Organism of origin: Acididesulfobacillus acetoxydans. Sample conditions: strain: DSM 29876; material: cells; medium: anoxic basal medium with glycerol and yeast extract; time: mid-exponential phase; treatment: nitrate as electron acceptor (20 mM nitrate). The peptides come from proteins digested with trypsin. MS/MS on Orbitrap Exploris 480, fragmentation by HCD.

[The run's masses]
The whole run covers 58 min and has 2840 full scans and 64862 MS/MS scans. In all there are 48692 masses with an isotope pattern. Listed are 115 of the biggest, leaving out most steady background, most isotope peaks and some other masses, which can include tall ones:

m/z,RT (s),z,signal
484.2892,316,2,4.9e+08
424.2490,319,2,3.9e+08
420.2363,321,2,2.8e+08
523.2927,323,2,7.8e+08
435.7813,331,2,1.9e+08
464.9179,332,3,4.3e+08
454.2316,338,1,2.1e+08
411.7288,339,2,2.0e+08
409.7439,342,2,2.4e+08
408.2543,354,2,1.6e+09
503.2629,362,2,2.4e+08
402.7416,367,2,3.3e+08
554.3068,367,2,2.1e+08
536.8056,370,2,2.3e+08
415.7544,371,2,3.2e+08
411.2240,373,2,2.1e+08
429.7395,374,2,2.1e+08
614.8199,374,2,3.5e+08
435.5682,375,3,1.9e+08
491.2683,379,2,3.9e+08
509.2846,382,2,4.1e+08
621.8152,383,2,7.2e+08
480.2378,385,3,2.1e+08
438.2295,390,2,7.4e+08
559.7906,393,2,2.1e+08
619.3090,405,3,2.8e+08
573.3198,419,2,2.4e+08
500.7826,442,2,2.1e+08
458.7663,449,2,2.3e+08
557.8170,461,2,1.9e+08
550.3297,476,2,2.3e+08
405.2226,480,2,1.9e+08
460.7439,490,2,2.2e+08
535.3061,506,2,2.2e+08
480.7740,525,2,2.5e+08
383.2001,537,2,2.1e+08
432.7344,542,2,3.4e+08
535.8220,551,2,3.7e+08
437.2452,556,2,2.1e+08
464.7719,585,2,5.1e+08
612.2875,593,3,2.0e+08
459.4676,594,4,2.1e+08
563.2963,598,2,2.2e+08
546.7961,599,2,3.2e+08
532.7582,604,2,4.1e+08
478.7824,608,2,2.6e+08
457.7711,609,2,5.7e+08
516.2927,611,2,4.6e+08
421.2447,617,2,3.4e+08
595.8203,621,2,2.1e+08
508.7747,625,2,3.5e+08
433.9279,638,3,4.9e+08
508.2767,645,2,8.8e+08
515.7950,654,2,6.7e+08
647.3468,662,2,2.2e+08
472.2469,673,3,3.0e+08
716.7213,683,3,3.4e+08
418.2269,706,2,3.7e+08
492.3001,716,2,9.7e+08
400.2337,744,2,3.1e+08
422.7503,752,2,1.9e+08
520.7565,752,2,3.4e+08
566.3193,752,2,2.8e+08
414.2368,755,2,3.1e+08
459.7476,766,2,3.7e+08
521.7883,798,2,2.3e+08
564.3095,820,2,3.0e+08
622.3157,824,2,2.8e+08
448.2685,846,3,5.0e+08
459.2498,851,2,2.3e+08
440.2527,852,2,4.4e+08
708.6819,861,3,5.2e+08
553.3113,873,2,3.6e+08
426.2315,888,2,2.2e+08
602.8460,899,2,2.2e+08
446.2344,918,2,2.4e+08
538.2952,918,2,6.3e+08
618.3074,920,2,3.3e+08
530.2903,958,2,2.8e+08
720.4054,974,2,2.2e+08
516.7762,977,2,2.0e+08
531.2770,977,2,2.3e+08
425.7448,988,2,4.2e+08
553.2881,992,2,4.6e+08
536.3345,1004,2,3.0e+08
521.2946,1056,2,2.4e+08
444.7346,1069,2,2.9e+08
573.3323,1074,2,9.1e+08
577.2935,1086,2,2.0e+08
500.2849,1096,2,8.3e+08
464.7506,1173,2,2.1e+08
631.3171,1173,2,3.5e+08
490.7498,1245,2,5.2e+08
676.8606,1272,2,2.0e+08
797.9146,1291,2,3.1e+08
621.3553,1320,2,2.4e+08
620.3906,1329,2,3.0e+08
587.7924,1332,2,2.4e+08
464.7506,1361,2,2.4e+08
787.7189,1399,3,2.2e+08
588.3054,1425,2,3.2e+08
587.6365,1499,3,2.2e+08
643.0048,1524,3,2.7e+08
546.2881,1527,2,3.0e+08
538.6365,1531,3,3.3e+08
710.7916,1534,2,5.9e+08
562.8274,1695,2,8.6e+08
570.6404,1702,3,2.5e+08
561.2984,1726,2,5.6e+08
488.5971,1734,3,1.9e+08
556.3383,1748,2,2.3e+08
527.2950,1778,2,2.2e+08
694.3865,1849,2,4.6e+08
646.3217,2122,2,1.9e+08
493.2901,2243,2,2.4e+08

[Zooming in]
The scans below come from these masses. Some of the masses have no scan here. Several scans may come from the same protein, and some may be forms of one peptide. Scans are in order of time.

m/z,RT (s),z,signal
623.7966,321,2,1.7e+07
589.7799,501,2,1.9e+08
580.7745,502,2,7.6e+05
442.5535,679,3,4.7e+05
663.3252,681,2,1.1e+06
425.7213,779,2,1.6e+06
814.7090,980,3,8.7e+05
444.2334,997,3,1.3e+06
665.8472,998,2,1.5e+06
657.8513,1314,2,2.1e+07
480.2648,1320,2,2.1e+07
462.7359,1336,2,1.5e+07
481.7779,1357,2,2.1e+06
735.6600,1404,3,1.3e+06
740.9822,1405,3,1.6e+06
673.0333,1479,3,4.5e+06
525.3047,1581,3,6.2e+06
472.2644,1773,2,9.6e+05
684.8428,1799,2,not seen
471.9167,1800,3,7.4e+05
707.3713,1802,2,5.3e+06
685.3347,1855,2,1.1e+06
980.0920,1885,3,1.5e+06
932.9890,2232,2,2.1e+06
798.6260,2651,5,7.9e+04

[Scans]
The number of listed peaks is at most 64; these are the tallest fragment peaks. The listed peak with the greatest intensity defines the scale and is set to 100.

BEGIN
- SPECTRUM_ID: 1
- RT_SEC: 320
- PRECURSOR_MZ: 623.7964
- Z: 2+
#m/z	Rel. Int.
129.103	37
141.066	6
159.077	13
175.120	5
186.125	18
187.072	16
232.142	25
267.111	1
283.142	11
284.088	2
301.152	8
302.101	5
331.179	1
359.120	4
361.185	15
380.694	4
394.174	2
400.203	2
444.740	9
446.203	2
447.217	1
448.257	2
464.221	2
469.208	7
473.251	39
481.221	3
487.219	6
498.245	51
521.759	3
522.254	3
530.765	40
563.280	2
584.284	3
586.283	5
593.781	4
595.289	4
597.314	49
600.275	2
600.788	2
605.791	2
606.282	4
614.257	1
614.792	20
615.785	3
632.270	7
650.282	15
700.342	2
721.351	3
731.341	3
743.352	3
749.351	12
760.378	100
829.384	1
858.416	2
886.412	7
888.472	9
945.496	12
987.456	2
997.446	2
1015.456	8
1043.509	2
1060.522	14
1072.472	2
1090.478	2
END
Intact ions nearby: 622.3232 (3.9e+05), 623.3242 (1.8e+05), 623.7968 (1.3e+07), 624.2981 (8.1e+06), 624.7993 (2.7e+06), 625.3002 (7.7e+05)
Interpreted peaks:
  175.120 y1 +R
  232.142 y2 +G
  361.185 y3 +E
  498.245 y4 +H
  597.314 y5 +V
  760.378 y6 +Y
  380.694 y6(2+)
  888.472 y7 +K
  444.740 y7(2+)
  945.496 y8 +G
  473.251 y8(2+)
  1060.522 y9 +D
  530.765 y9(2+)
  595.289 y10(2+) +E
  187.072 b2 +GE
  302.101 b3 +D
  359.120 b4 +G
  487.219 b5 +K
  650.282 b6 +Y
  749.351 b7 +V
  886.412 b8 +H
  1015.456 b9 +E
  1072.472 b10 +G
  481.221 y4-NH3
  743.352 y6-NH3
  521.759 y9-H2O(2+)
  522.254 y9-NH3(2+)
  586.283 y10-H2O(2+)
  284.088 b3-H2O
  469.208 b5-H2O
  632.270 b6-H2O
  731.341 b7-H2O
  997.446 b9-H2O
  159.077 a2
  721.351 a7
  858.416 a8
  987.456 a9
  614.792 prec-H2O(2+)
  186.125 int. GK
  267.111 int. HE
  301.152 int. DGK
  400.203 int. YVH
  448.257 int. GKYV
First choice: GEDGKYVHEGR (very strong)
From: Adenylyl-sulfate reductase (DEACI_0465, A0A8S0XAH9)

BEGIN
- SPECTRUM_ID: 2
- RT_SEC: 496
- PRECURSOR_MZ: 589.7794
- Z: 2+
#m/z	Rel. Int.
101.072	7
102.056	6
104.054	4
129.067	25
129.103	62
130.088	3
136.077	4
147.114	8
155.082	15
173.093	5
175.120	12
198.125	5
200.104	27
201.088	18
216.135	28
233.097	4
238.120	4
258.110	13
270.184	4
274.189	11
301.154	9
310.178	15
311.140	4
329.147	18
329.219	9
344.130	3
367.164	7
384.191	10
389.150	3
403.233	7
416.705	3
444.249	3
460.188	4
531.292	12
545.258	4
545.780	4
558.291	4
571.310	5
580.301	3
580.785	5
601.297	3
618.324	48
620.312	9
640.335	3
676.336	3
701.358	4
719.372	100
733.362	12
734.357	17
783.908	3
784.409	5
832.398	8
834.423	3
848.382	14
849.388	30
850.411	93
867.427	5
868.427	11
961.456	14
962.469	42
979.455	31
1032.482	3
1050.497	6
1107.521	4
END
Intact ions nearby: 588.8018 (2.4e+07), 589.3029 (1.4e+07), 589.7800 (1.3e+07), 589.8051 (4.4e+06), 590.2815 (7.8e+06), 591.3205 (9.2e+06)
Interpreted peaks:
  175.120 y1 +R
  274.189 y2 +V
  403.233 y3 +E
  531.292 y4 +Q
  618.324 y5 +S
  719.372 y6 +T
  850.411 y7 +M
  979.455 y8 +E
  1050.497 y9 +A
  1107.521 y10 +G
  129.067 b2 +AG
  200.104 b3 +A
  329.147 b4 +E
  460.188 b5 +M
  601.297 y5-NH3
  301.154 y5-NH3(2+)
  701.358 y6-H2O
  832.398 y7-H2O
  416.705 y7-H2O(2+)
  1032.482 y9-H2O
  545.258 y10-H2O(2+)
  311.140 b4-H2O
  101.072 a2
  173.093 int. AE-CO
  201.088 int. AE
  233.097 int. MT
  258.110 int. QE
  389.150 int. GAEM
  102.056 immonium E
  104.054 immonium M
First choice: AGAEMTSQEVR (very strong)
From: Adenylyl-sulfate reductase (DEACI_0465, A0A8S0XAH9)
Probable co-eluting peptide: SKIDGGPPDYK (2+), giving y1 147.114, b2 216.135, y2 310.178, b3 329.219, b4 444.249, b6 558.291, y6 676.336, y8 848.382, b9 867.427

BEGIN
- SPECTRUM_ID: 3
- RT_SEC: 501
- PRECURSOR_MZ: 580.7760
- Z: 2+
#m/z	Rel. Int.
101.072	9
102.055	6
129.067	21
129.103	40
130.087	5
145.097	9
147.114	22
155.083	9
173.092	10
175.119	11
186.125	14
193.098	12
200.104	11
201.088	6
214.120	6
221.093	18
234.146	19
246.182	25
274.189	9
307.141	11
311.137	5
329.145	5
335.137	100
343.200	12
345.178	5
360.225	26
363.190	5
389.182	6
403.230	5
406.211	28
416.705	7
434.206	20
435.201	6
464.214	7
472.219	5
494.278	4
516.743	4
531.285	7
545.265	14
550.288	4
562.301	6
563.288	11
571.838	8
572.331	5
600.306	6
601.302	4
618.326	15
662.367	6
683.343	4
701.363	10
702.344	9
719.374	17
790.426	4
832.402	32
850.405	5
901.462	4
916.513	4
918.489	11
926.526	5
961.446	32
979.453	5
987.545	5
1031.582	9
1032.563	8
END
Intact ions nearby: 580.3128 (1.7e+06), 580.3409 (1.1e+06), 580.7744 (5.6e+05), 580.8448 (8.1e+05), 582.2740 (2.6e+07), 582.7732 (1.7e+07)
Interpreted peaks:
  175.119 y1 +R
  274.189 y2 +V
  403.230 y3 +E
  531.285 y4 +Q
  618.326 y5 +S
  701.363 y6 +T(-18.01)
  832.402 y7 +M
  416.705 y7(2+)
  961.446 y8 +E
  516.743 y9(2+) +A
  129.067 b2 +AG
  200.104 b3 +A
  329.145 b4 +E
  600.306 y5-H2O
  601.302 y5-NH3
  683.343 y6-H2O
  472.219 y8-H2O(2+)
  311.137 b4-H2O
  101.072 a2
  102.055 immonium E
First choice: AGAEMT(-18.01)SQEVR (very weak); AGAE(-18.01)MTSQEVR (very weak)
Too few site-determining ions to place the modification firmly.
From: Adenylyl-sulfate reductase (DEACI_0465, A0A8S0XAH9), if the peptide is right

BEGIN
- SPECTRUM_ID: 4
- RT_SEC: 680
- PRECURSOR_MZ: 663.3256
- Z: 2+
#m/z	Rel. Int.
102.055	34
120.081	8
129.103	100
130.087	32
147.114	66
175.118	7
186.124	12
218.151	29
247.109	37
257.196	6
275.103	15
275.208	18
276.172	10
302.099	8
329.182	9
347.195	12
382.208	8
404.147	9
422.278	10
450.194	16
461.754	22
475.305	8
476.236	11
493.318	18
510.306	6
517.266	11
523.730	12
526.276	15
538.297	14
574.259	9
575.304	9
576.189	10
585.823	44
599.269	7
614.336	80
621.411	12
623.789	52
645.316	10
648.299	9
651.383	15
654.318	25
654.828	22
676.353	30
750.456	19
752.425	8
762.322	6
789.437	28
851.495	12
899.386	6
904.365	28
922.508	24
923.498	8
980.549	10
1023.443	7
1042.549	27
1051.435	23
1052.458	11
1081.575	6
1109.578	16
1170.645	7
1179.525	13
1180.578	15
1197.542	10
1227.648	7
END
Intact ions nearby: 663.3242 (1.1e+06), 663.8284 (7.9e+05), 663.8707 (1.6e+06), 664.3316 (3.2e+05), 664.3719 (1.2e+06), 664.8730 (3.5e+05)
Interpreted peaks:
  147.114 y1 +K
  275.208 y2 +K
  422.278 y3 +F
  493.318 y4 +A
  621.411 y5 +K
  750.456 y6 +E
  922.508 y8 +GD
  461.754 y8(2+)
  526.276 y9(2+) +E
  275.103 b2 +(-17.03)-QY
  404.147 b3 +E
  576.189 b5 +GD
  904.365 b8 +EKA
  1051.435 b9 +F
  1179.525 b10 +K
  129.103 y1-H2O
  130.087 y1-NH3
  257.196 y2-H2O
  475.305 y4-H2O
  517.266 y9-H2O(2+)
  247.109 a2
  1023.443 a9
  654.318 prec-H2O(2+)
  302.099 int. EGD
  329.182 int. EKA
  102.055 immonium E
  120.081 immonium F
First choice: (-17.03)-QYEGDEKAFKK (very strong)
From: Adenylyl-sulfate reductase (DEACI_0465, A0A8S0XAH9)

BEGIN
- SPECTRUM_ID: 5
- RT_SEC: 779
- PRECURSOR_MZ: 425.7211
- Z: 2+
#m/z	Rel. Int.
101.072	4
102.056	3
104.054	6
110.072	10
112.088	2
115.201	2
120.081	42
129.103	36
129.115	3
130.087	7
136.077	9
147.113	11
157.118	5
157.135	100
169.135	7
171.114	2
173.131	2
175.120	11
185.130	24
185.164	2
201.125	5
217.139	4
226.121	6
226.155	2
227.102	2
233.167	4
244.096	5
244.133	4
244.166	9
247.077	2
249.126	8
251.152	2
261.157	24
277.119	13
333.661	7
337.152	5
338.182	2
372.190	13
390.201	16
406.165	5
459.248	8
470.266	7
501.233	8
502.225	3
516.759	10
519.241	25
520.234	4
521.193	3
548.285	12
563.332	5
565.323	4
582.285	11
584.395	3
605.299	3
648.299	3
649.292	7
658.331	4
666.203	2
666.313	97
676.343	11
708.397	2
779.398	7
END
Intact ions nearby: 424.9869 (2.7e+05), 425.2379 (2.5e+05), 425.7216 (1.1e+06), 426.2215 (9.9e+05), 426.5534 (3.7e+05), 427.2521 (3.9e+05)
Interpreted peaks:
  147.113 y1 +K
  261.157 y2 +N
  390.201 y3 +E
  519.241 y4 +E
  666.313 y5 +F
  333.661 y5(2+)
  779.398 y6 +L
  185.130 b2 +AL
  129.103 y1-H2O
  130.087 y1-NH3
  244.133 y2-NH3
  372.190 y3-H2O
  501.233 y4-H2O
  648.299 y5-H2O
  649.292 y5-NH3
  157.135 a2
  244.096 int. EN
  249.126 int. FE-CO
  277.119 int. FE
  406.165 int. FEE
  102.056 immonium E
  120.081 immonium F
First choice: ALFEENK (very strong)
From: Adenylyl-sulfate reductase (DEACI_0465, A0A8S0XAH9)

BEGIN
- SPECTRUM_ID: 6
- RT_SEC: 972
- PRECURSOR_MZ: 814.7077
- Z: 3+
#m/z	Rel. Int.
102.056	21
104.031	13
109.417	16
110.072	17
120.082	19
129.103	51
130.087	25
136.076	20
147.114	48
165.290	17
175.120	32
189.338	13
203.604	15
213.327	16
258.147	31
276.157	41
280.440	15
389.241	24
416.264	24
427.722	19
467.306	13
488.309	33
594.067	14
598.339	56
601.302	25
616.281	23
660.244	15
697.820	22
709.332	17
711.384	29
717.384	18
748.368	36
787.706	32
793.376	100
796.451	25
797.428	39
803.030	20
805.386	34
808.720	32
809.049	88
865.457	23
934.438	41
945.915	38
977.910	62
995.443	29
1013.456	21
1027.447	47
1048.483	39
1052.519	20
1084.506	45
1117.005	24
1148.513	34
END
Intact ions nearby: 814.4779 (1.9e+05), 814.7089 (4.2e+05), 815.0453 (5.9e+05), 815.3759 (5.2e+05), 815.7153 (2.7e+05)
Interpreted peaks:
  147.114 y1 +K
  276.157 y2 +E
  389.241 y3 +L
  488.309 y4 +V
  717.384 y6 +ND
  427.722 y7(2+) +H
  1084.506 y9 +ET
  616.281 y10(2+) +M(+15.99)
  697.820 y11(2+) +Y
  601.302 b6
  748.368 b7 +F
  805.386 b8 +G
  934.438 b9 +E
  1048.483 b10 +N
  977.910 b17(2+)
  1027.447 b18(2+) +V
  1148.513 b20(2+) +LE
  129.103 y1-H2O
  130.087 y1-NH3
  258.147 y2-H2O
  793.376 prec-CH4SO(3+)
  102.056 immonium E
  110.072 immonium H
  120.082 immonium F
  136.076 immonium Y
First choice: SRATNAFGENYM(+15.99)ETHNDVLEK (very strong)
From: Adenylyl-sulfate reductase (DEACI_0465, A0A8S0XAH9)

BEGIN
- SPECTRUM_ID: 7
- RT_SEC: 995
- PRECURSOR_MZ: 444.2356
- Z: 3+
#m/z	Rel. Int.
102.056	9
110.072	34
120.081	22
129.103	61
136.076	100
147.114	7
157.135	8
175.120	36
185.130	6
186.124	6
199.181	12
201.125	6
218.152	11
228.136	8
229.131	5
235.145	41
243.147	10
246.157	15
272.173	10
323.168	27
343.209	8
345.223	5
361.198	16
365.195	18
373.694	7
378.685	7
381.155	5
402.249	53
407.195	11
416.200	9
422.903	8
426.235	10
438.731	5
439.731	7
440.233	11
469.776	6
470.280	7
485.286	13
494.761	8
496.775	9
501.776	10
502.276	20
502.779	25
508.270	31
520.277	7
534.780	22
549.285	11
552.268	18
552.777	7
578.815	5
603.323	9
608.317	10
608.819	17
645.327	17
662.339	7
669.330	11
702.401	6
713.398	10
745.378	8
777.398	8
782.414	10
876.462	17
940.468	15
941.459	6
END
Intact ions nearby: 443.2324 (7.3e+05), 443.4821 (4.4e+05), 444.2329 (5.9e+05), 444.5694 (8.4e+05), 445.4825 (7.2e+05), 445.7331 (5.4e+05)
Interpreted peaks:
  175.120 y1 +R
  246.157 y2 +A
  345.223 y3 +V
  402.249 y4 +G
  549.285 y5 +M(+15.99)
  777.398 y7 +DL
  940.468 y8 +Y
  534.780 y9(2+) +K
  669.330 b5
  782.414 b6 +L
  229.131 y2-NH3
  485.286 y5-CH4SO
  713.398 y7-CH4SO
  876.462 y8-CH4SO
  235.145 a2
  422.903 prec-CH4SO(3+)
  228.136 int. GVA
  407.195 int. KYD
  520.277 int. KYDL
  136.076 immonium Y
First choice: YVKYDLM(+15.99)GVAR (very strong)
From: Adenylyl-sulfate reductase (DEACI_0465, A0A8S0XAH9)

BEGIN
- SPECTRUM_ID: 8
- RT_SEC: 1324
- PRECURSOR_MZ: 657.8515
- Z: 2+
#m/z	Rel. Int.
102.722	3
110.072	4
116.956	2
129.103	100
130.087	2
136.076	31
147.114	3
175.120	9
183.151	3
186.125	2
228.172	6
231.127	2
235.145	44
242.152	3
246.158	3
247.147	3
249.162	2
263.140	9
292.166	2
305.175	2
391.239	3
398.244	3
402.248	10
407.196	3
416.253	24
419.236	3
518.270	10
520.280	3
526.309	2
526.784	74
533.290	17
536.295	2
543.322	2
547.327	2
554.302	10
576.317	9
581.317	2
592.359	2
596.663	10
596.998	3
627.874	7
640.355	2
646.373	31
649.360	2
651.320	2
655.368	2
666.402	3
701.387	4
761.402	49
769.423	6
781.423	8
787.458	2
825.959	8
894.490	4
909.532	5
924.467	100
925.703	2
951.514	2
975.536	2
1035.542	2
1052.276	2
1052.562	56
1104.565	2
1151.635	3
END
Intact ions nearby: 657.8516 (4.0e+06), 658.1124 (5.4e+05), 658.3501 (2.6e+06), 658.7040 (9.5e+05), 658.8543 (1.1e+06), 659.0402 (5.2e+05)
Compared with scan 7, the neutral mass is about 16.00 Da lighter. Recurring here: that scan's y1, y2 and y4. Shifted by that mass, divided by the ion's charge: that scan's y5 to 533.290, y7 to 761.402, y8 to 924.467, y9(2+) to 526.784.
Interpreted peaks:
  175.120 y1 +R
  246.158 y2 +A
  402.248 y4 +GV
  533.290 y5 +M
  646.373 y6 +L
  761.402 y7 +D
  924.467 y8 +Y
  1052.562 y9 +K
  526.784 y9(2+)
  1151.635 y10 +V
  576.317 y10(2+)
  263.140 b2 +YV
  391.239 b3 +K
  554.302 b4 +Y
  1035.542 y9-NH3
  518.270 y9-NH3(2+)
  536.295 b4-H2O
  651.320 b5-H2O
  235.145 a2
  526.309 a4
  228.172 int. VK
  292.166 int. KY
  407.196 int. KYD
  520.280 int. KYDL
  136.076 immonium Y
First choice: YVKYDLMGVAR (very strong)
From: Adenylyl-sulfate reductase (DEACI_0465, A0A8S0XAH9)

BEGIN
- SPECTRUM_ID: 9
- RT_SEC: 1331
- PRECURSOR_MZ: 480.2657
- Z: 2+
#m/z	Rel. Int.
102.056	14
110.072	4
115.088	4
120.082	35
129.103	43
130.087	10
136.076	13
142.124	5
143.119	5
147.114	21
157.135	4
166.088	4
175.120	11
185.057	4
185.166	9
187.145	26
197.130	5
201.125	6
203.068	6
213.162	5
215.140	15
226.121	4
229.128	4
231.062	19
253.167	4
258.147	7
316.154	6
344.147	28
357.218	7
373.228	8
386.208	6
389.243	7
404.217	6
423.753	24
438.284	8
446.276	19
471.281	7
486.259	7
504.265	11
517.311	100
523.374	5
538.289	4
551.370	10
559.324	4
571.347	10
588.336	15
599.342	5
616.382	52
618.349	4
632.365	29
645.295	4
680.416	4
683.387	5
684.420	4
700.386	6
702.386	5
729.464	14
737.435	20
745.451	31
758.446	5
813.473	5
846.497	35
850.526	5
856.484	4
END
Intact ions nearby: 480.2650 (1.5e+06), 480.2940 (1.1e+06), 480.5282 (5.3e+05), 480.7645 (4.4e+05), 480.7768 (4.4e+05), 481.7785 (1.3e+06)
Interpreted peaks:
  175.120 y1 +R
  446.276 y4 +SIA
  517.311 y5 +A
  616.382 y6 +V
  729.464 y7 +L
  231.062 b2 +DD
  344.147 b3 +L
  229.128 y2-NH3
  203.068 a2
  316.154 a3
  258.147 int. VAS
First choice: DDLVASIAR (very strong)
From: Adenylyl-sulfate reductase (DEACI_0465, A0A8S0XAH9)
Probable co-eluting peptide: LRPALEGLAIEQK (3+), giving y1 147.114, y3 404.217, b4 438.284, b5 551.370, y5 588.336, b6 680.416, b7 737.435, y7 758.446

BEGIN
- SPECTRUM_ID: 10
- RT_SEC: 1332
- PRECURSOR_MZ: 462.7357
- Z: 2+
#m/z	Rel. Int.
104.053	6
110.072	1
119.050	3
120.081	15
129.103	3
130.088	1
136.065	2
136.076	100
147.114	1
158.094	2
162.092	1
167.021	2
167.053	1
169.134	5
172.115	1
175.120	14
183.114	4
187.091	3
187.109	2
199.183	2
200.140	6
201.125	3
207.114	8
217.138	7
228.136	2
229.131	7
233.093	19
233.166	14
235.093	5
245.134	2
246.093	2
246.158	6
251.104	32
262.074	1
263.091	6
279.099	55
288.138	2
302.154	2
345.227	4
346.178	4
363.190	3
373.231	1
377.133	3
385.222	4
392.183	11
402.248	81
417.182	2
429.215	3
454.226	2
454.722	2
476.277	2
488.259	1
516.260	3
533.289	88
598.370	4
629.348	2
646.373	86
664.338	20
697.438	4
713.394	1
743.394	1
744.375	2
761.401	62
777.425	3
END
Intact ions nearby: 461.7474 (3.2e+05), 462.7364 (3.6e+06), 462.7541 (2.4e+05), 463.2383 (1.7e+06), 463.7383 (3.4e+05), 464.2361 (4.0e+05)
Against scan 8, the neutral mass is about 390.23 Da lighter. Recurring here: that scan's y1, y2, y4, y5, y6 and y7.
Interpreted peaks:
  175.120 y1 +R
  246.158 y2 +A
  345.227 y3 +V
  402.248 y4 +G
  533.289 y5 +M
  646.373 y6 +L
  761.401 y7 +D
  279.099 b2 +YD
  392.183 b3 +L
  158.094 y1-NH3
  229.131 y2-NH3
  385.222 y4-NH3
  516.260 y5-NH3
  629.348 y6-NH3
  743.394 y7-H2O
  744.375 y7-NH3
  251.104 a2
  454.226 prec-NH3(2+)
  217.138 int. LM-CO
  228.136 int. GVA
  245.134 int. LM
  288.138 int. MGV
  302.154 int. LMG
  417.182 int. DLMG
  104.053 immonium M
  136.076 immonium Y
First choice: YDLMGVAR (very strong)
From: Adenylyl-sulfate reductase (DEACI_0465, A0A8S0XAH9)

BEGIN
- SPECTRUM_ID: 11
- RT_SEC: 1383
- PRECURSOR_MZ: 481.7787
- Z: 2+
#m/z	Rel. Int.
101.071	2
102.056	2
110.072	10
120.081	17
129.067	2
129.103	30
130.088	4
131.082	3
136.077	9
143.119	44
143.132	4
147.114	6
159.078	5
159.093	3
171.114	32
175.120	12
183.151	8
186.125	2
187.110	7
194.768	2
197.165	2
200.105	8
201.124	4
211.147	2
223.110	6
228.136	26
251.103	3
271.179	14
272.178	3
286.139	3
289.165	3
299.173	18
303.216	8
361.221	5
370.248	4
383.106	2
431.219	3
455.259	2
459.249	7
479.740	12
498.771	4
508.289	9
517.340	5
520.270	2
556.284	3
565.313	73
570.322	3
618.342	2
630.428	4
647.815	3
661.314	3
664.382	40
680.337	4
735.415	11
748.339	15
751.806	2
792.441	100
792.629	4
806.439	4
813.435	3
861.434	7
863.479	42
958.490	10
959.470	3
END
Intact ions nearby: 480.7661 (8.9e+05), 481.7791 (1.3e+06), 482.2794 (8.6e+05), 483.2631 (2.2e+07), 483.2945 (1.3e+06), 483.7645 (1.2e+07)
Interpreted peaks:
  175.120 y1 +R
  361.221 y3 +SV
  508.289 y4 +F
  565.313 y5 +G
  664.382 y6 +V
  735.415 y7 +A
  792.441 y8 +G
  863.479 y9 +A
  171.114 b2 +VA
  228.136 b3 +G
  299.173 b4 +A
  455.259 b6 +VG
  143.119 a2
  271.179 a4
  101.071 int. AG-CO
  129.067 int. AG
  187.110 int. SV
  200.105 int. AGA
  120.081 immonium F
First choice: VAGAVGFSVR (very strong)
From: Adenylyl-sulfate reductase (DEACI_0465, A0A8S0XAH9)

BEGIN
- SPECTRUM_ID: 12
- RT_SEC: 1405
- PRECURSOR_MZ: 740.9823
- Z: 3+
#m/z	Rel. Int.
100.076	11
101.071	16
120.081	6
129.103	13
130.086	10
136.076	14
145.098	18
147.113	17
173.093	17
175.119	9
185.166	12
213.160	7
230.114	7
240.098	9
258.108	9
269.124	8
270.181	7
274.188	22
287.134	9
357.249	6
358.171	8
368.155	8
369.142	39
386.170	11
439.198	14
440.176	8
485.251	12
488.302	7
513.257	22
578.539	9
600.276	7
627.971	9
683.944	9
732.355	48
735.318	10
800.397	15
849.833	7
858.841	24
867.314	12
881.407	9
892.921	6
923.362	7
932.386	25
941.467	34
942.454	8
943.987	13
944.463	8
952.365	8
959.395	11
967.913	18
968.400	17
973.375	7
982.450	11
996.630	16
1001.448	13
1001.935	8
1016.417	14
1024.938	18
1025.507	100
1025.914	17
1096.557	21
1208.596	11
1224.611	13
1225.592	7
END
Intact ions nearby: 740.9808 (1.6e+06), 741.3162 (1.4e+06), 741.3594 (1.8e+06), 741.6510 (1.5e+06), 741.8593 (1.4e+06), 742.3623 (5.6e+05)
Interpreted peaks:
  147.113 y1 +K
  488.302 y4 +VLE
  858.841 y14(2+)
  932.386 y15(2+) +F
  967.913 y16(2+) +A
  1024.938 y17(2+) +N
  173.093 b2 +AT
  287.134 b3 +N
  358.171 b4 +A
  968.400 b9
  867.314 b15(2+)
  973.375 b17(2+) +VL
  129.103 y1-H2O
  130.086 y1-NH3
  849.833 y14-H2O(2+)
  923.362 y15-H2O(2+)
  959.395 y16-NH3(2+)
  1016.417 y17-NH3(2+)
  269.124 b3-H2O
  145.098 a2
  120.081 immonium F
  136.076 immonium Y
First choice: ATNAFGENYMETHNDVLEK plus a calcium ion in place of two protons (+37.947 Da), site not determined (weak)
From: Adenylyl-sulfate reductase (DEACI_0465, A0A8S0XAH9), if the peptide is right

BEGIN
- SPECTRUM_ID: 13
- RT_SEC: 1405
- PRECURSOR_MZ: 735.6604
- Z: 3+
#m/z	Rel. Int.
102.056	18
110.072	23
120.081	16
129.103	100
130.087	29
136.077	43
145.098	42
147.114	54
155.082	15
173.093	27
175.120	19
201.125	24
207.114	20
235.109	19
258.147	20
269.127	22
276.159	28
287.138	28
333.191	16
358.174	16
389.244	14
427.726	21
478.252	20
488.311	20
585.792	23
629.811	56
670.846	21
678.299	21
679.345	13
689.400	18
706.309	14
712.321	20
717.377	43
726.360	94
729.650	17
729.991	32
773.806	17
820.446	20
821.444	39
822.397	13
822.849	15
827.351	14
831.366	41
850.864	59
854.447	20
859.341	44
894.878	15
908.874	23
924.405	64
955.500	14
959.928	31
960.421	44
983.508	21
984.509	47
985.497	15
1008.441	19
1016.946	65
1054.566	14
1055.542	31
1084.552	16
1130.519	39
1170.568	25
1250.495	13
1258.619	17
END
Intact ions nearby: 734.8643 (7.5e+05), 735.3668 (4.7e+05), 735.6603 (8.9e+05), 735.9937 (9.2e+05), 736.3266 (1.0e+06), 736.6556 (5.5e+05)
Compared with scan 6, this peptide measures about 237.14 Da lighter. Shared peaks include that scan's y1, y2, y3, y4, y6 and y7(2+). Moved by the same mass, divided by the ion's charge: scan 6's b17(2+) to 859.341 (b15(2+) here), b18(2+) to 908.874 (b16(2+) here).
Interpreted peaks:
  147.114 y1 +K
  276.159 y2 +E
  389.244 y3 +L
  488.311 y4 +V
  717.377 y6 +ND
  854.447 y7 +H
  427.726 y7(2+)
  955.500 y8 +T
  478.252 y8(2+)
  1084.552 y9 +E
  850.864 y14(2+)
  924.405 y15(2+) +F
  959.928 y16(2+) +A
  1016.946 y17(2+) +N
  678.299 y17(3+)
  173.093 b2 +AT
  287.138 b3 +N
  358.174 b4 +A
  827.351 b8
  1250.495 b11 +YME
  859.341 b15(2+)
  908.874 b16(2+) +V
  129.103 y1-H2O
  130.087 y1-NH3
  258.147 y2-H2O
  1008.441 y17-NH3(2+)
  155.082 b2-H2O
  269.127 b3-H2O
  145.098 a2
  729.650 prec-H2O(3+)
  729.991 prec-NH3(3+)
  102.056 immonium E
  110.072 immonium H
  120.081 immonium F
  136.077 immonium Y
First choice: ATNAFGENYMETHNDVLEK with a sodium ion in place of a proton (+21.982 Da); the site is not settled (strong)
From: Adenylyl-sulfate reductase (DEACI_0465, A0A8S0XAH9)

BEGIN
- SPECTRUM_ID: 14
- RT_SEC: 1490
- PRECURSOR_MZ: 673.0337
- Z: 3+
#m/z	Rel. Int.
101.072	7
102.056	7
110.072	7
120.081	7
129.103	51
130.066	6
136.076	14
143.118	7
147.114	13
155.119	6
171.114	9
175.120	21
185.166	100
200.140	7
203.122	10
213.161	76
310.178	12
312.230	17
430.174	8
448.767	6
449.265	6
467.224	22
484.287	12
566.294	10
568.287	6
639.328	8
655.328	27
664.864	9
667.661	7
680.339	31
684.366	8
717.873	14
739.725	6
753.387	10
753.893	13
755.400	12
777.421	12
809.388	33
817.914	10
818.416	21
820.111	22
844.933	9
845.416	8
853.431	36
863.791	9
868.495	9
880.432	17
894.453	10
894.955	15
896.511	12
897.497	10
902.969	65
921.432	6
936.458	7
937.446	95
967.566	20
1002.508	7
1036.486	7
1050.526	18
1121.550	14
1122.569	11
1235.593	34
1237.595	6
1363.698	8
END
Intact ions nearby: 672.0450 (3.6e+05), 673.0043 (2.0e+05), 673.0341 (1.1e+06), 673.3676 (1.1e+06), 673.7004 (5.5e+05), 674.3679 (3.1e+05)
Interpreted peaks:
  175.120 y1 +R
  467.224 y3 +YE
  566.294 y4 +V
  680.339 y5 +N
  809.388 y6 +E
  880.432 y7 +A
  937.446 y8 +G
  1050.526 y9 +L
  1121.550 y10 +A
  1235.593 y11 +N
  1363.698 y12 +K
  717.873 y13(2+) +A
  753.387 y14(2+) +A
  817.914 y15(2+) +E
  853.431 y16(2+) +A
  902.969 y17(2+) +V
  213.161 b2 +VI
  312.230 b3 +V
  896.511 b9
  448.767 b9(2+)
  967.566 b10 +A
  484.287 b10(2+)
  894.453 y17-NH3(2+)
  185.166 a2
  143.118 int. VA-CO
  171.114 int. VA
  200.140 int. AK
  102.056 immonium E
  136.076 immonium Y
  449.265 b9(2+) isotope
  753.893 y14(2+) isotope
  894.955 y17-NH3(2+) isotope
First choice: VIVAEAAKNALGAENVYER (very strong)
From: Adenylyl-sulfate reductase (DEACI_0465, A0A8S0XAH9)

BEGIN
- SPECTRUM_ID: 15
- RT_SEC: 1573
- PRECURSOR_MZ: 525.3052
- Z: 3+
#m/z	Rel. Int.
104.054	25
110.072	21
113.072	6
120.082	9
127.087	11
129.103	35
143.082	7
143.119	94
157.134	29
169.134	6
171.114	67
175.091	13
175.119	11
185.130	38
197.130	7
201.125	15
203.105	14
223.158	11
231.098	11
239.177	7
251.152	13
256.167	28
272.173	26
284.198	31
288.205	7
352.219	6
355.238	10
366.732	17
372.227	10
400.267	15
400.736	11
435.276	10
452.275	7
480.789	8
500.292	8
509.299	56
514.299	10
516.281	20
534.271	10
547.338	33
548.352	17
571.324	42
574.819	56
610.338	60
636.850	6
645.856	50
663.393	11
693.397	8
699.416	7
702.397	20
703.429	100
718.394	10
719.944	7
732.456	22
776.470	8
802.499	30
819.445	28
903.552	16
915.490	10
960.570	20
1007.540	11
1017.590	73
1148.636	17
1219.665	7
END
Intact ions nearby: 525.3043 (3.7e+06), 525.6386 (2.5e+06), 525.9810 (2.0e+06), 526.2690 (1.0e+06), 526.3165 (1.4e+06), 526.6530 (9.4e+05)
Interpreted peaks:
  175.119 y1 +R
  272.173 y2 +P
  400.267 y3 +K
  547.338 y4 +F
  703.429 y6 +GV
  352.219 y6(2+)
  802.499 y7 +V
  903.552 y8 +T
  452.275 y8(2+)
  960.570 y9 +G
  480.789 y9(2+)
  1017.590 y10 +G
  509.299 y10(2+)
  1148.636 y11 +M
  574.819 y11(2+)
  1219.665 y12 +A
  610.338 y12(2+)
  645.856 y13(2+) +A
  702.397 y14(2+) +L
  171.114 b2 +AV
  284.198 b3 +L
  355.238 b4 +A
  500.292 y10-H2O(2+)
  636.850 y13-H2O(2+)
  693.397 y14-H2O(2+)
  143.119 a2
  143.082 int. AA
  157.134 int. LA-CO
  185.130 int. LA
  201.125 int. TV
  256.167 int. LAA
  104.054 immonium M
  120.082 immonium F
First choice: AVLAAMGGTVGVFKPR (very strong)
From: Adenylyl-sulfate reductase (DEACI_0465, A0A8S0XAH9)
Probable co-eluting peptide: HLALILDTKGPEIR (3+), giving b2 251.152, y2 288.205, b4 435.276, y4 514.299, y5 571.324, y6 699.416, b7 776.470, y8 915.490

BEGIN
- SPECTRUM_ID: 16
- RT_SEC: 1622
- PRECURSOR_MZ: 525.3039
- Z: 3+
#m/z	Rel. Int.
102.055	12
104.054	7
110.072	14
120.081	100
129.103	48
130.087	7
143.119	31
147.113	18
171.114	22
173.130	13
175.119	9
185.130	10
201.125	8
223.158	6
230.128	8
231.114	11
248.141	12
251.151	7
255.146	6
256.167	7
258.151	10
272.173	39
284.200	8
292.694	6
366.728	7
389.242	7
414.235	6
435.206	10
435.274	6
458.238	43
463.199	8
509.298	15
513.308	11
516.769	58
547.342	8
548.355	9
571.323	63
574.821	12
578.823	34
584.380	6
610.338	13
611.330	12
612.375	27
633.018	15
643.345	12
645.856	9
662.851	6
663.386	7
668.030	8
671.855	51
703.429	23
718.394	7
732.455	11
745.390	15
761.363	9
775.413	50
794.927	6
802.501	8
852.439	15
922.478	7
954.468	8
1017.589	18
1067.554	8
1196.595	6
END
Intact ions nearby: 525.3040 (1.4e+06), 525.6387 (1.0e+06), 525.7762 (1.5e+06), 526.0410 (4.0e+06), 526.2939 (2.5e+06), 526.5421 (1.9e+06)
Same precursor as scan 15. The peaks in common include scan 15's y4, y6, y7, y10, y10(2+), y11(2+), y12(2+) and y13(2+).
Interpreted peaks:
  175.119 y1 +R
  272.173 y2 +P
  547.342 y4 +FK
  703.429 y6 +GV
  802.501 y7 +V
  1017.589 y10 +GGT
  509.298 y10(2+)
  574.821 y11(2+) +M
  610.338 y12(2+) +A
  645.856 y13(2+) +A
  171.114 b2 +AV
  284.200 b3 +L
  255.146 y2-NH3
  143.119 a2
  256.167 int. LAA
  104.054 immonium M
  120.081 immonium F
First choice: AVLAAMGGTVGVFKPR (very strong)
From: Adenylyl-sulfate reductase (DEACI_0465, A0A8S0XAH9)
Probable co-eluting peptide: QFGFLGEPR (2+), giving y4 458.238, y5 571.323, y6 718.394, y7 775.413, y8 922.478

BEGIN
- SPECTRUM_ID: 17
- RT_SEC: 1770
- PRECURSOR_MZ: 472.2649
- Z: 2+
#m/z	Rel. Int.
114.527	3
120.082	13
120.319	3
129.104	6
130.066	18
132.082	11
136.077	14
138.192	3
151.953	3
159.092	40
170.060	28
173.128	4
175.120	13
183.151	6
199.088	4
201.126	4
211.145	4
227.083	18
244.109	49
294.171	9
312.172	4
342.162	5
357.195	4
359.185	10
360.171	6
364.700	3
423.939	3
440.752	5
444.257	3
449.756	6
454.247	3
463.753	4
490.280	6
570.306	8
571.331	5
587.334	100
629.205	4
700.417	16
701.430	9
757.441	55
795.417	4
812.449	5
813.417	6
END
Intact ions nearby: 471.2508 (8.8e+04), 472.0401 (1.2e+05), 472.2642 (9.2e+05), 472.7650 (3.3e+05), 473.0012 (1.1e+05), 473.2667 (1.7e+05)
Interpreted peaks:
  175.120 y1 +R
  490.280 y3 +IW(+15.99)
  587.334 y4 +P
  294.171 y4(2+)
  700.417 y5 +L
  757.441 y6 +G
  244.109 b2 +WG
  357.195 b3 +L
  454.247 b4 +P
  359.185 y2-H2O
  360.171 y2-NH3
  570.306 y4-NH3
  463.753 prec-NH3(2+)
  183.151 int. LP-CO
  211.145 int. LP
  159.092 immonium W
First choice: WGLPIW(+15.99)R (moderate)
From: Adenylyl-sulfate reductase (DEACI_0465, A0A8S0XAH9), if the peptide is right

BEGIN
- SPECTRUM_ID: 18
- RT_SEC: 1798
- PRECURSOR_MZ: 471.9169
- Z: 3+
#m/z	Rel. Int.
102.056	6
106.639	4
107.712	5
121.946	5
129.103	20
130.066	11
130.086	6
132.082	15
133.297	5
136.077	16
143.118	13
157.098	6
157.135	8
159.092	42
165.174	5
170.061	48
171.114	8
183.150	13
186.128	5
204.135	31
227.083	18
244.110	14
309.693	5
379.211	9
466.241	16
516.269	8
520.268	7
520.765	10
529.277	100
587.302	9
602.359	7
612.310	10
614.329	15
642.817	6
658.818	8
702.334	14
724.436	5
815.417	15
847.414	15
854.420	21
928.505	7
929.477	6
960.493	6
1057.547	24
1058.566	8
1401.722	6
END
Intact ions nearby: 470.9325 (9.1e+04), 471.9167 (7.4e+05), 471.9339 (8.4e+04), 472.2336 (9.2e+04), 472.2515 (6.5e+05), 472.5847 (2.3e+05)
Interpreted peaks:
  204.135 y2 +GK
  847.414 y7
  960.493 y8 +I
  1057.547 y9 +P
  529.277 y9(2+)
  614.329 y11(2+) +GL
  244.110 b2 +WG
  129.103 y1-H2O
  130.086 y1-NH3
  520.268 y9-H2O(2+)
  520.765 y9-NH3(2+)
  466.241 prec-NH3(3+)
  143.118 int. GL-CO
  171.114 int. GL
  102.056 immonium E
  159.092 immonium W
First choice: WGLPIWRGEDGK (very strong)
From: Adenylyl-sulfate reductase (DEACI_0465, A0A8S0XAH9)

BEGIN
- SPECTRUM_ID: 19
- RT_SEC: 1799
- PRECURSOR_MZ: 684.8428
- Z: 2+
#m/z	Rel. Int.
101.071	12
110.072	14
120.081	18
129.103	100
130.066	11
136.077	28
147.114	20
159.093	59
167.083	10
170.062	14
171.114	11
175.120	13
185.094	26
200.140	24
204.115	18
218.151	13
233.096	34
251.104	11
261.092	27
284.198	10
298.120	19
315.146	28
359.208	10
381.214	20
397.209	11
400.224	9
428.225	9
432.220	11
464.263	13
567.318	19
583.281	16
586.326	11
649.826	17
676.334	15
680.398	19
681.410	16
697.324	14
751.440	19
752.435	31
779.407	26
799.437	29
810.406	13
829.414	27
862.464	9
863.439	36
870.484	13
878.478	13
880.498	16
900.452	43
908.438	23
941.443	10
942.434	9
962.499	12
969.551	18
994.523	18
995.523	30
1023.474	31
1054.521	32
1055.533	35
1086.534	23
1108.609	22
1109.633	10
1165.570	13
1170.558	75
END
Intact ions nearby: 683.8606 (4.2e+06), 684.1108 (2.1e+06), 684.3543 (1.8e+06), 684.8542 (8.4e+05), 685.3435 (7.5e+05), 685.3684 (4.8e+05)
Interpreted peaks:
  147.114 y1 +K
  397.209 y3 +SY
  583.281 y5 +GE
  697.324 y6 +N
  810.406 y7 +I
  941.443 y8 +M
  1054.521 y9 +L
  315.146 b2 +WQ
  428.225 b3 +L
  129.103 y1-H2O
  1165.570 y10-NH3
  298.120 b2-NH3
  676.334 prec-NH3(2+)
  101.071 immonium Q
  136.077 immonium Y
  159.093 immonium W
  1055.533 y9 isotope
First choice: WQLMINGESYK (very strong)
From: Adenylyl-sulfate reductase (DEACI_0465, A0A8S0XAH9)
Probable co-eluting peptide: EMLDQALSVYAK (2+), giving y2 218.151, b2 261.092, y3 381.214, y5 567.318, y6 680.398, y7 751.440, y9 994.523

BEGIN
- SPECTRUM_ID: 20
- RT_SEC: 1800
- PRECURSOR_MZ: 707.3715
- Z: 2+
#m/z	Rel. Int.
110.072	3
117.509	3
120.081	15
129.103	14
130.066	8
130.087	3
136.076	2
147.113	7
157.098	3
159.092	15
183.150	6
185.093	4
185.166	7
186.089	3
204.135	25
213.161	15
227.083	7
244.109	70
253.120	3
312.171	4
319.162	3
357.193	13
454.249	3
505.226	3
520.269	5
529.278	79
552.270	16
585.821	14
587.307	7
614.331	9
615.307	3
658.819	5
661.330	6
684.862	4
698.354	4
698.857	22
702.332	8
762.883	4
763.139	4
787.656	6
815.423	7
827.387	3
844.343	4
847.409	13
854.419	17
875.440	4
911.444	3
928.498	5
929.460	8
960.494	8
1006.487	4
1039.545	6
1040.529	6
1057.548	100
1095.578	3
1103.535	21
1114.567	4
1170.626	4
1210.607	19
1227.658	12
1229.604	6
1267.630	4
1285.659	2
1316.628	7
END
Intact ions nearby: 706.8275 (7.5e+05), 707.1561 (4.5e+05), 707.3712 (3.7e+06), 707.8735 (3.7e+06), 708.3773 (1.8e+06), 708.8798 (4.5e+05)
The same neutral mass as scan 18, in a different charge state and at about the same time. Recurring here: that scan's b2, y2, y7, y8, y9, y9(2+) and y11(2+).
Interpreted peaks:
  147.113 y1 +K
  204.135 y2 +G
  319.162 y3 +D
  505.226 y5 +GE
  661.330 y6 +R
  847.409 y7 +W
  960.494 y8 +I
  1057.548 y9 +P
  529.278 y9(2+)
  1170.626 y10 +L
  585.821 y10(2+)
  1227.658 y11 +G
  614.331 y11(2+)
  244.109 b2 +WG
  357.193 b3 +L
  454.249 b4 +P
  1095.578 b9
  1210.607 b10 +D
  1267.630 b11 +G
  129.103 y1-H2O
  130.087 y1-NH3
  1039.545 y9-H2O
  1040.529 y9-NH3
  520.269 y9-H2O(2+)
  698.857 prec-NH3(2+)
  159.092 immonium W
First choice: WGLPIWRGEDGK (very strong)
From: Adenylyl-sulfate reductase (DEACI_0465, A0A8S0XAH9)

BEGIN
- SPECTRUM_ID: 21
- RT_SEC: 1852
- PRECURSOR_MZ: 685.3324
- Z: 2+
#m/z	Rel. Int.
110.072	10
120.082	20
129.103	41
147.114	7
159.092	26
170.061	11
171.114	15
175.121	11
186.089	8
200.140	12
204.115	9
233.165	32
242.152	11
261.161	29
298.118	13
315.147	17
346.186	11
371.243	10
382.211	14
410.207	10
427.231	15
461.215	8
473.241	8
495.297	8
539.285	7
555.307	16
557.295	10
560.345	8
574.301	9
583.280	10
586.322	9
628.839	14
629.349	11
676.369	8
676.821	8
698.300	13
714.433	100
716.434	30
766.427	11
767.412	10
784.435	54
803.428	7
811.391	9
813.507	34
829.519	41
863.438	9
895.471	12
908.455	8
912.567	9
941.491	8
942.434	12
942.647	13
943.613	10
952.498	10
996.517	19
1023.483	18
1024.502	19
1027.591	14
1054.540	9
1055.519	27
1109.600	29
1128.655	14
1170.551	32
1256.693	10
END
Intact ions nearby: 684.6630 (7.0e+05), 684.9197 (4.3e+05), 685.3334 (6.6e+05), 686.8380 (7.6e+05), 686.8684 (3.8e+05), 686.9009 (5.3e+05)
Compared with scan 19, this peptide measures about 0.98 Da heavier. The peaks in common include scan 19's b2, y1 and y5. Shifted by that mass: scan 19's y6 to 698.300, y7 to 811.391, y8 to 942.434, y9 to 1055.519.
Interpreted peaks:
  147.114 y1 +K
  583.280 y5
  698.300 y6 +N(+0.98)
  811.391 y7 +I
  942.434 y8 +M
  1055.519 y9 +L
  315.147 b2 +WQ
  129.103 y1-H2O
  298.118 b2-NH3
  676.821 prec-NH3(2+)
  159.092 immonium W
First choice: WQLMIN(+0.98)GESYK (strong)
From: Adenylyl-sulfate reductase (DEACI_0465, A0A8S0XAH9)

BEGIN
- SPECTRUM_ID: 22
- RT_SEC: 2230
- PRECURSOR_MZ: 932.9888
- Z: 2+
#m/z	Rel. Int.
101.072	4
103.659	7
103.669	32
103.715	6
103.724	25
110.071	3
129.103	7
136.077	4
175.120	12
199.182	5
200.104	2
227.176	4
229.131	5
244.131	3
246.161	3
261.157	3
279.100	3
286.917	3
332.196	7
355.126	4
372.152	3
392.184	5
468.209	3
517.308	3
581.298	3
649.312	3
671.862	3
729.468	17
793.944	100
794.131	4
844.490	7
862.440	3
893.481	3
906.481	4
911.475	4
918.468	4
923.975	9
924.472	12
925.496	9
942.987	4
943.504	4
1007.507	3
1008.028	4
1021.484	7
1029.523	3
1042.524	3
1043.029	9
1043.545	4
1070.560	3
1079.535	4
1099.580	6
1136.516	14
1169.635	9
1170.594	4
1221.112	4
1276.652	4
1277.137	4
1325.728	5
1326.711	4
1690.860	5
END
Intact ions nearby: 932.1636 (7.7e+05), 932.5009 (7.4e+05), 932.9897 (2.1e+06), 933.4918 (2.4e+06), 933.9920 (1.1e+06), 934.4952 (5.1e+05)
Against scan 9, the neutral mass is about 905.45 Da heavier. Shared peaks include scan 9's y1, y5 and y7. Moved by the same mass: scan 9's b2 to 1136.516 (b10 here).
Interpreted peaks:
  175.120 y1 +R
  246.161 y2 +A
  517.308 y5 +ASI
  729.468 y7 +LV
  844.490 y8 +D
  793.944 y15(2+)
  279.100 b2 +YD
  392.184 b3 +L
  1021.484 b9
  1136.516 b10 +D
  1690.860 b16
  229.131 y2-NH3
  1169.635 y11-NH3
  1325.728 y13-NH3
  924.472 prec-NH3(2+)
  136.077 immonium Y
First choice: YDLMGVARDDLVASIAR (strong)
From: Adenylyl-sulfate reductase (DEACI_0465, A0A8S0XAH9)

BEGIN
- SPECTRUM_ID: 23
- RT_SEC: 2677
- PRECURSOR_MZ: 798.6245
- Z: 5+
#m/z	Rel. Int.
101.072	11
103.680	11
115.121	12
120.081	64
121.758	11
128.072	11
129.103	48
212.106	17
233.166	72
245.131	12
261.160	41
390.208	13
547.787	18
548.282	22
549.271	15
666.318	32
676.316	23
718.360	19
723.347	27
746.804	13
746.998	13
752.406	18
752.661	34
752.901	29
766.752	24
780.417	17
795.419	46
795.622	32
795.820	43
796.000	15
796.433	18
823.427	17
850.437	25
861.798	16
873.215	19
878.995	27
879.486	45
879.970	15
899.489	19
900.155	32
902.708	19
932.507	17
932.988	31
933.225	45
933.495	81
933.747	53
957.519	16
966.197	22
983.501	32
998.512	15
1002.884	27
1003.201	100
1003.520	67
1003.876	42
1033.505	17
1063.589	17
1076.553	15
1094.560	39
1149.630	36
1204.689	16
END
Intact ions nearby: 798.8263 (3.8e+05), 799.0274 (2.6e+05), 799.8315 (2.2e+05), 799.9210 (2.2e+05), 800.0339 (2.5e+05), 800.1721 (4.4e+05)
Interpreted peaks:
  666.318 y5
  390.208 y6(2+) +L
  850.437 y7 +A
  1094.560 y9 +PF
  547.787 y9(2+)
  1063.589 y18(2+)
  899.489 y23(3+)
  932.507 y24(3+) +V
  1002.884 y26(3+) +PN
  261.160 b2 +FI
  983.501 b8
  129.103 y1-H2O
  1076.553 y9-H2O
  233.166 a2
  101.072 immonium Q
  120.081 immonium F
First choice: FILEHNTQPNVDDKLVAGLKEEIYKPFALFEENK (weak)
From: Adenylyl-sulfate reductase (DEACI_0465, A0A8S0XAH9), if the peptide is right

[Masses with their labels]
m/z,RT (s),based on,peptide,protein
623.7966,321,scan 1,GEDGKYVHEGR,Adenylyl-sulfate reductase (A0A8S0XAH9)
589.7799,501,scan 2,AGAEMTSQEVR,Adenylyl-sulfate reductase (A0A8S0XAH9)
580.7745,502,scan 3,AGAEMT(-18.01)SQEVR (only a guess),"Adenylyl-sulfate reductase (A0A8S0XAH9), if the peptide is right"
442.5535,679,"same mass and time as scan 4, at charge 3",(-17.03)-QYEGDEKAFKK,Adenylyl-sulfate reductase (A0A8S0XAH9)
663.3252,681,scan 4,(-17.03)-QYEGDEKAFKK,Adenylyl-sulfate reductase (A0A8S0XAH9)
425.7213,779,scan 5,ALFEENK,Adenylyl-sulfate reductase (A0A8S0XAH9)
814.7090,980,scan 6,SRATNAFGENYM(+15.99)ETHNDVLEK,Adenylyl-sulfate reductase (A0A8S0XAH9)
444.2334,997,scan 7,YVKYDLM(+15.99)GVAR,Adenylyl-sulfate reductase (A0A8S0XAH9)
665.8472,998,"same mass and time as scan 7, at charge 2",YVKYDLM(+15.99)GVAR,Adenylyl-sulfate reductase (A0A8S0XAH9)
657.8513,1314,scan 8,YVKYDLMGVAR,Adenylyl-sulfate reductase (A0A8S0XAH9)
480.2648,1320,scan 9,DDLVASIAR,Adenylyl-sulfate reductase (A0A8S0XAH9)
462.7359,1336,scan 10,YDLMGVAR,Adenylyl-sulfate reductase (A0A8S0XAH9)
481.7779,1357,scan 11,VAGAVGFSVR,Adenylyl-sulfate reductase (A0A8S0XAH9)
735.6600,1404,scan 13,"ATNAFGENYMETHNDVLEK plus a sodium ion in place of a proton (+21.982 Da), site not determined",Adenylyl-sulfate reductase (A0A8S0XAH9)
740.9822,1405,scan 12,"ATNAFGENYMETHNDVLEK plus a calcium ion in place of two protons (+37.947 Da), site not determined (only a guess)","Adenylyl-sulfate reductase (A0A8S0XAH9), if the peptide is right"
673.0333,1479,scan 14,VIVAEAAKNALGAENVYER,Adenylyl-sulfate reductase (A0A8S0XAH9)
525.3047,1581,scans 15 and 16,AVLAAMGGTVGVFKPR,Adenylyl-sulfate reductase (A0A8S0XAH9)
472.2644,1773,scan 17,WGLPIW(+15.99)R (uncertain),"Adenylyl-sulfate reductase (A0A8S0XAH9), if the peptide is right"
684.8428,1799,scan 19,WQLMINGESYK,Adenylyl-sulfate reductase (A0A8S0XAH9)
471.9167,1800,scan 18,WGLPIWRGEDGK,Adenylyl-sulfate reductase (A0A8S0XAH9)
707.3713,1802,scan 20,WGLPIWRGEDGK,Adenylyl-sulfate reductase (A0A8S0XAH9)
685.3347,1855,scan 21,WQLMIN(+0.98)GESYK,Adenylyl-sulfate reductase (A0A8S0XAH9)
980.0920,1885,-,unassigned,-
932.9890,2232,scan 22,YDLMGVARDDLVASIAR,Adenylyl-sulfate reductase (A0A8S0XAH9)
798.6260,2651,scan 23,FILEHNTQPNVDDKLVAGLKEEIYKPFALFEENK (uncertain),"Adenylyl-sulfate reductase (A0A8S0XAH9), if the peptide is right"

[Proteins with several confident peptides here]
- Scans 1, 2, 4, 5, 6, 7, 8, 9, 10, 11, 13, 14, 15, 16, 18, 19, 20, 21 and 22: 15 peptides of Adenylyl-sulfate reductase (DEACI_0465, A0A8S0XAH9). These scans cover residues 81-100, 112-159, 172-181, 192-207, 233-243, 265-285, 329-339 and 480-486 of its 629 residues. Scans 3, 12, 17 and 23 may belong here too.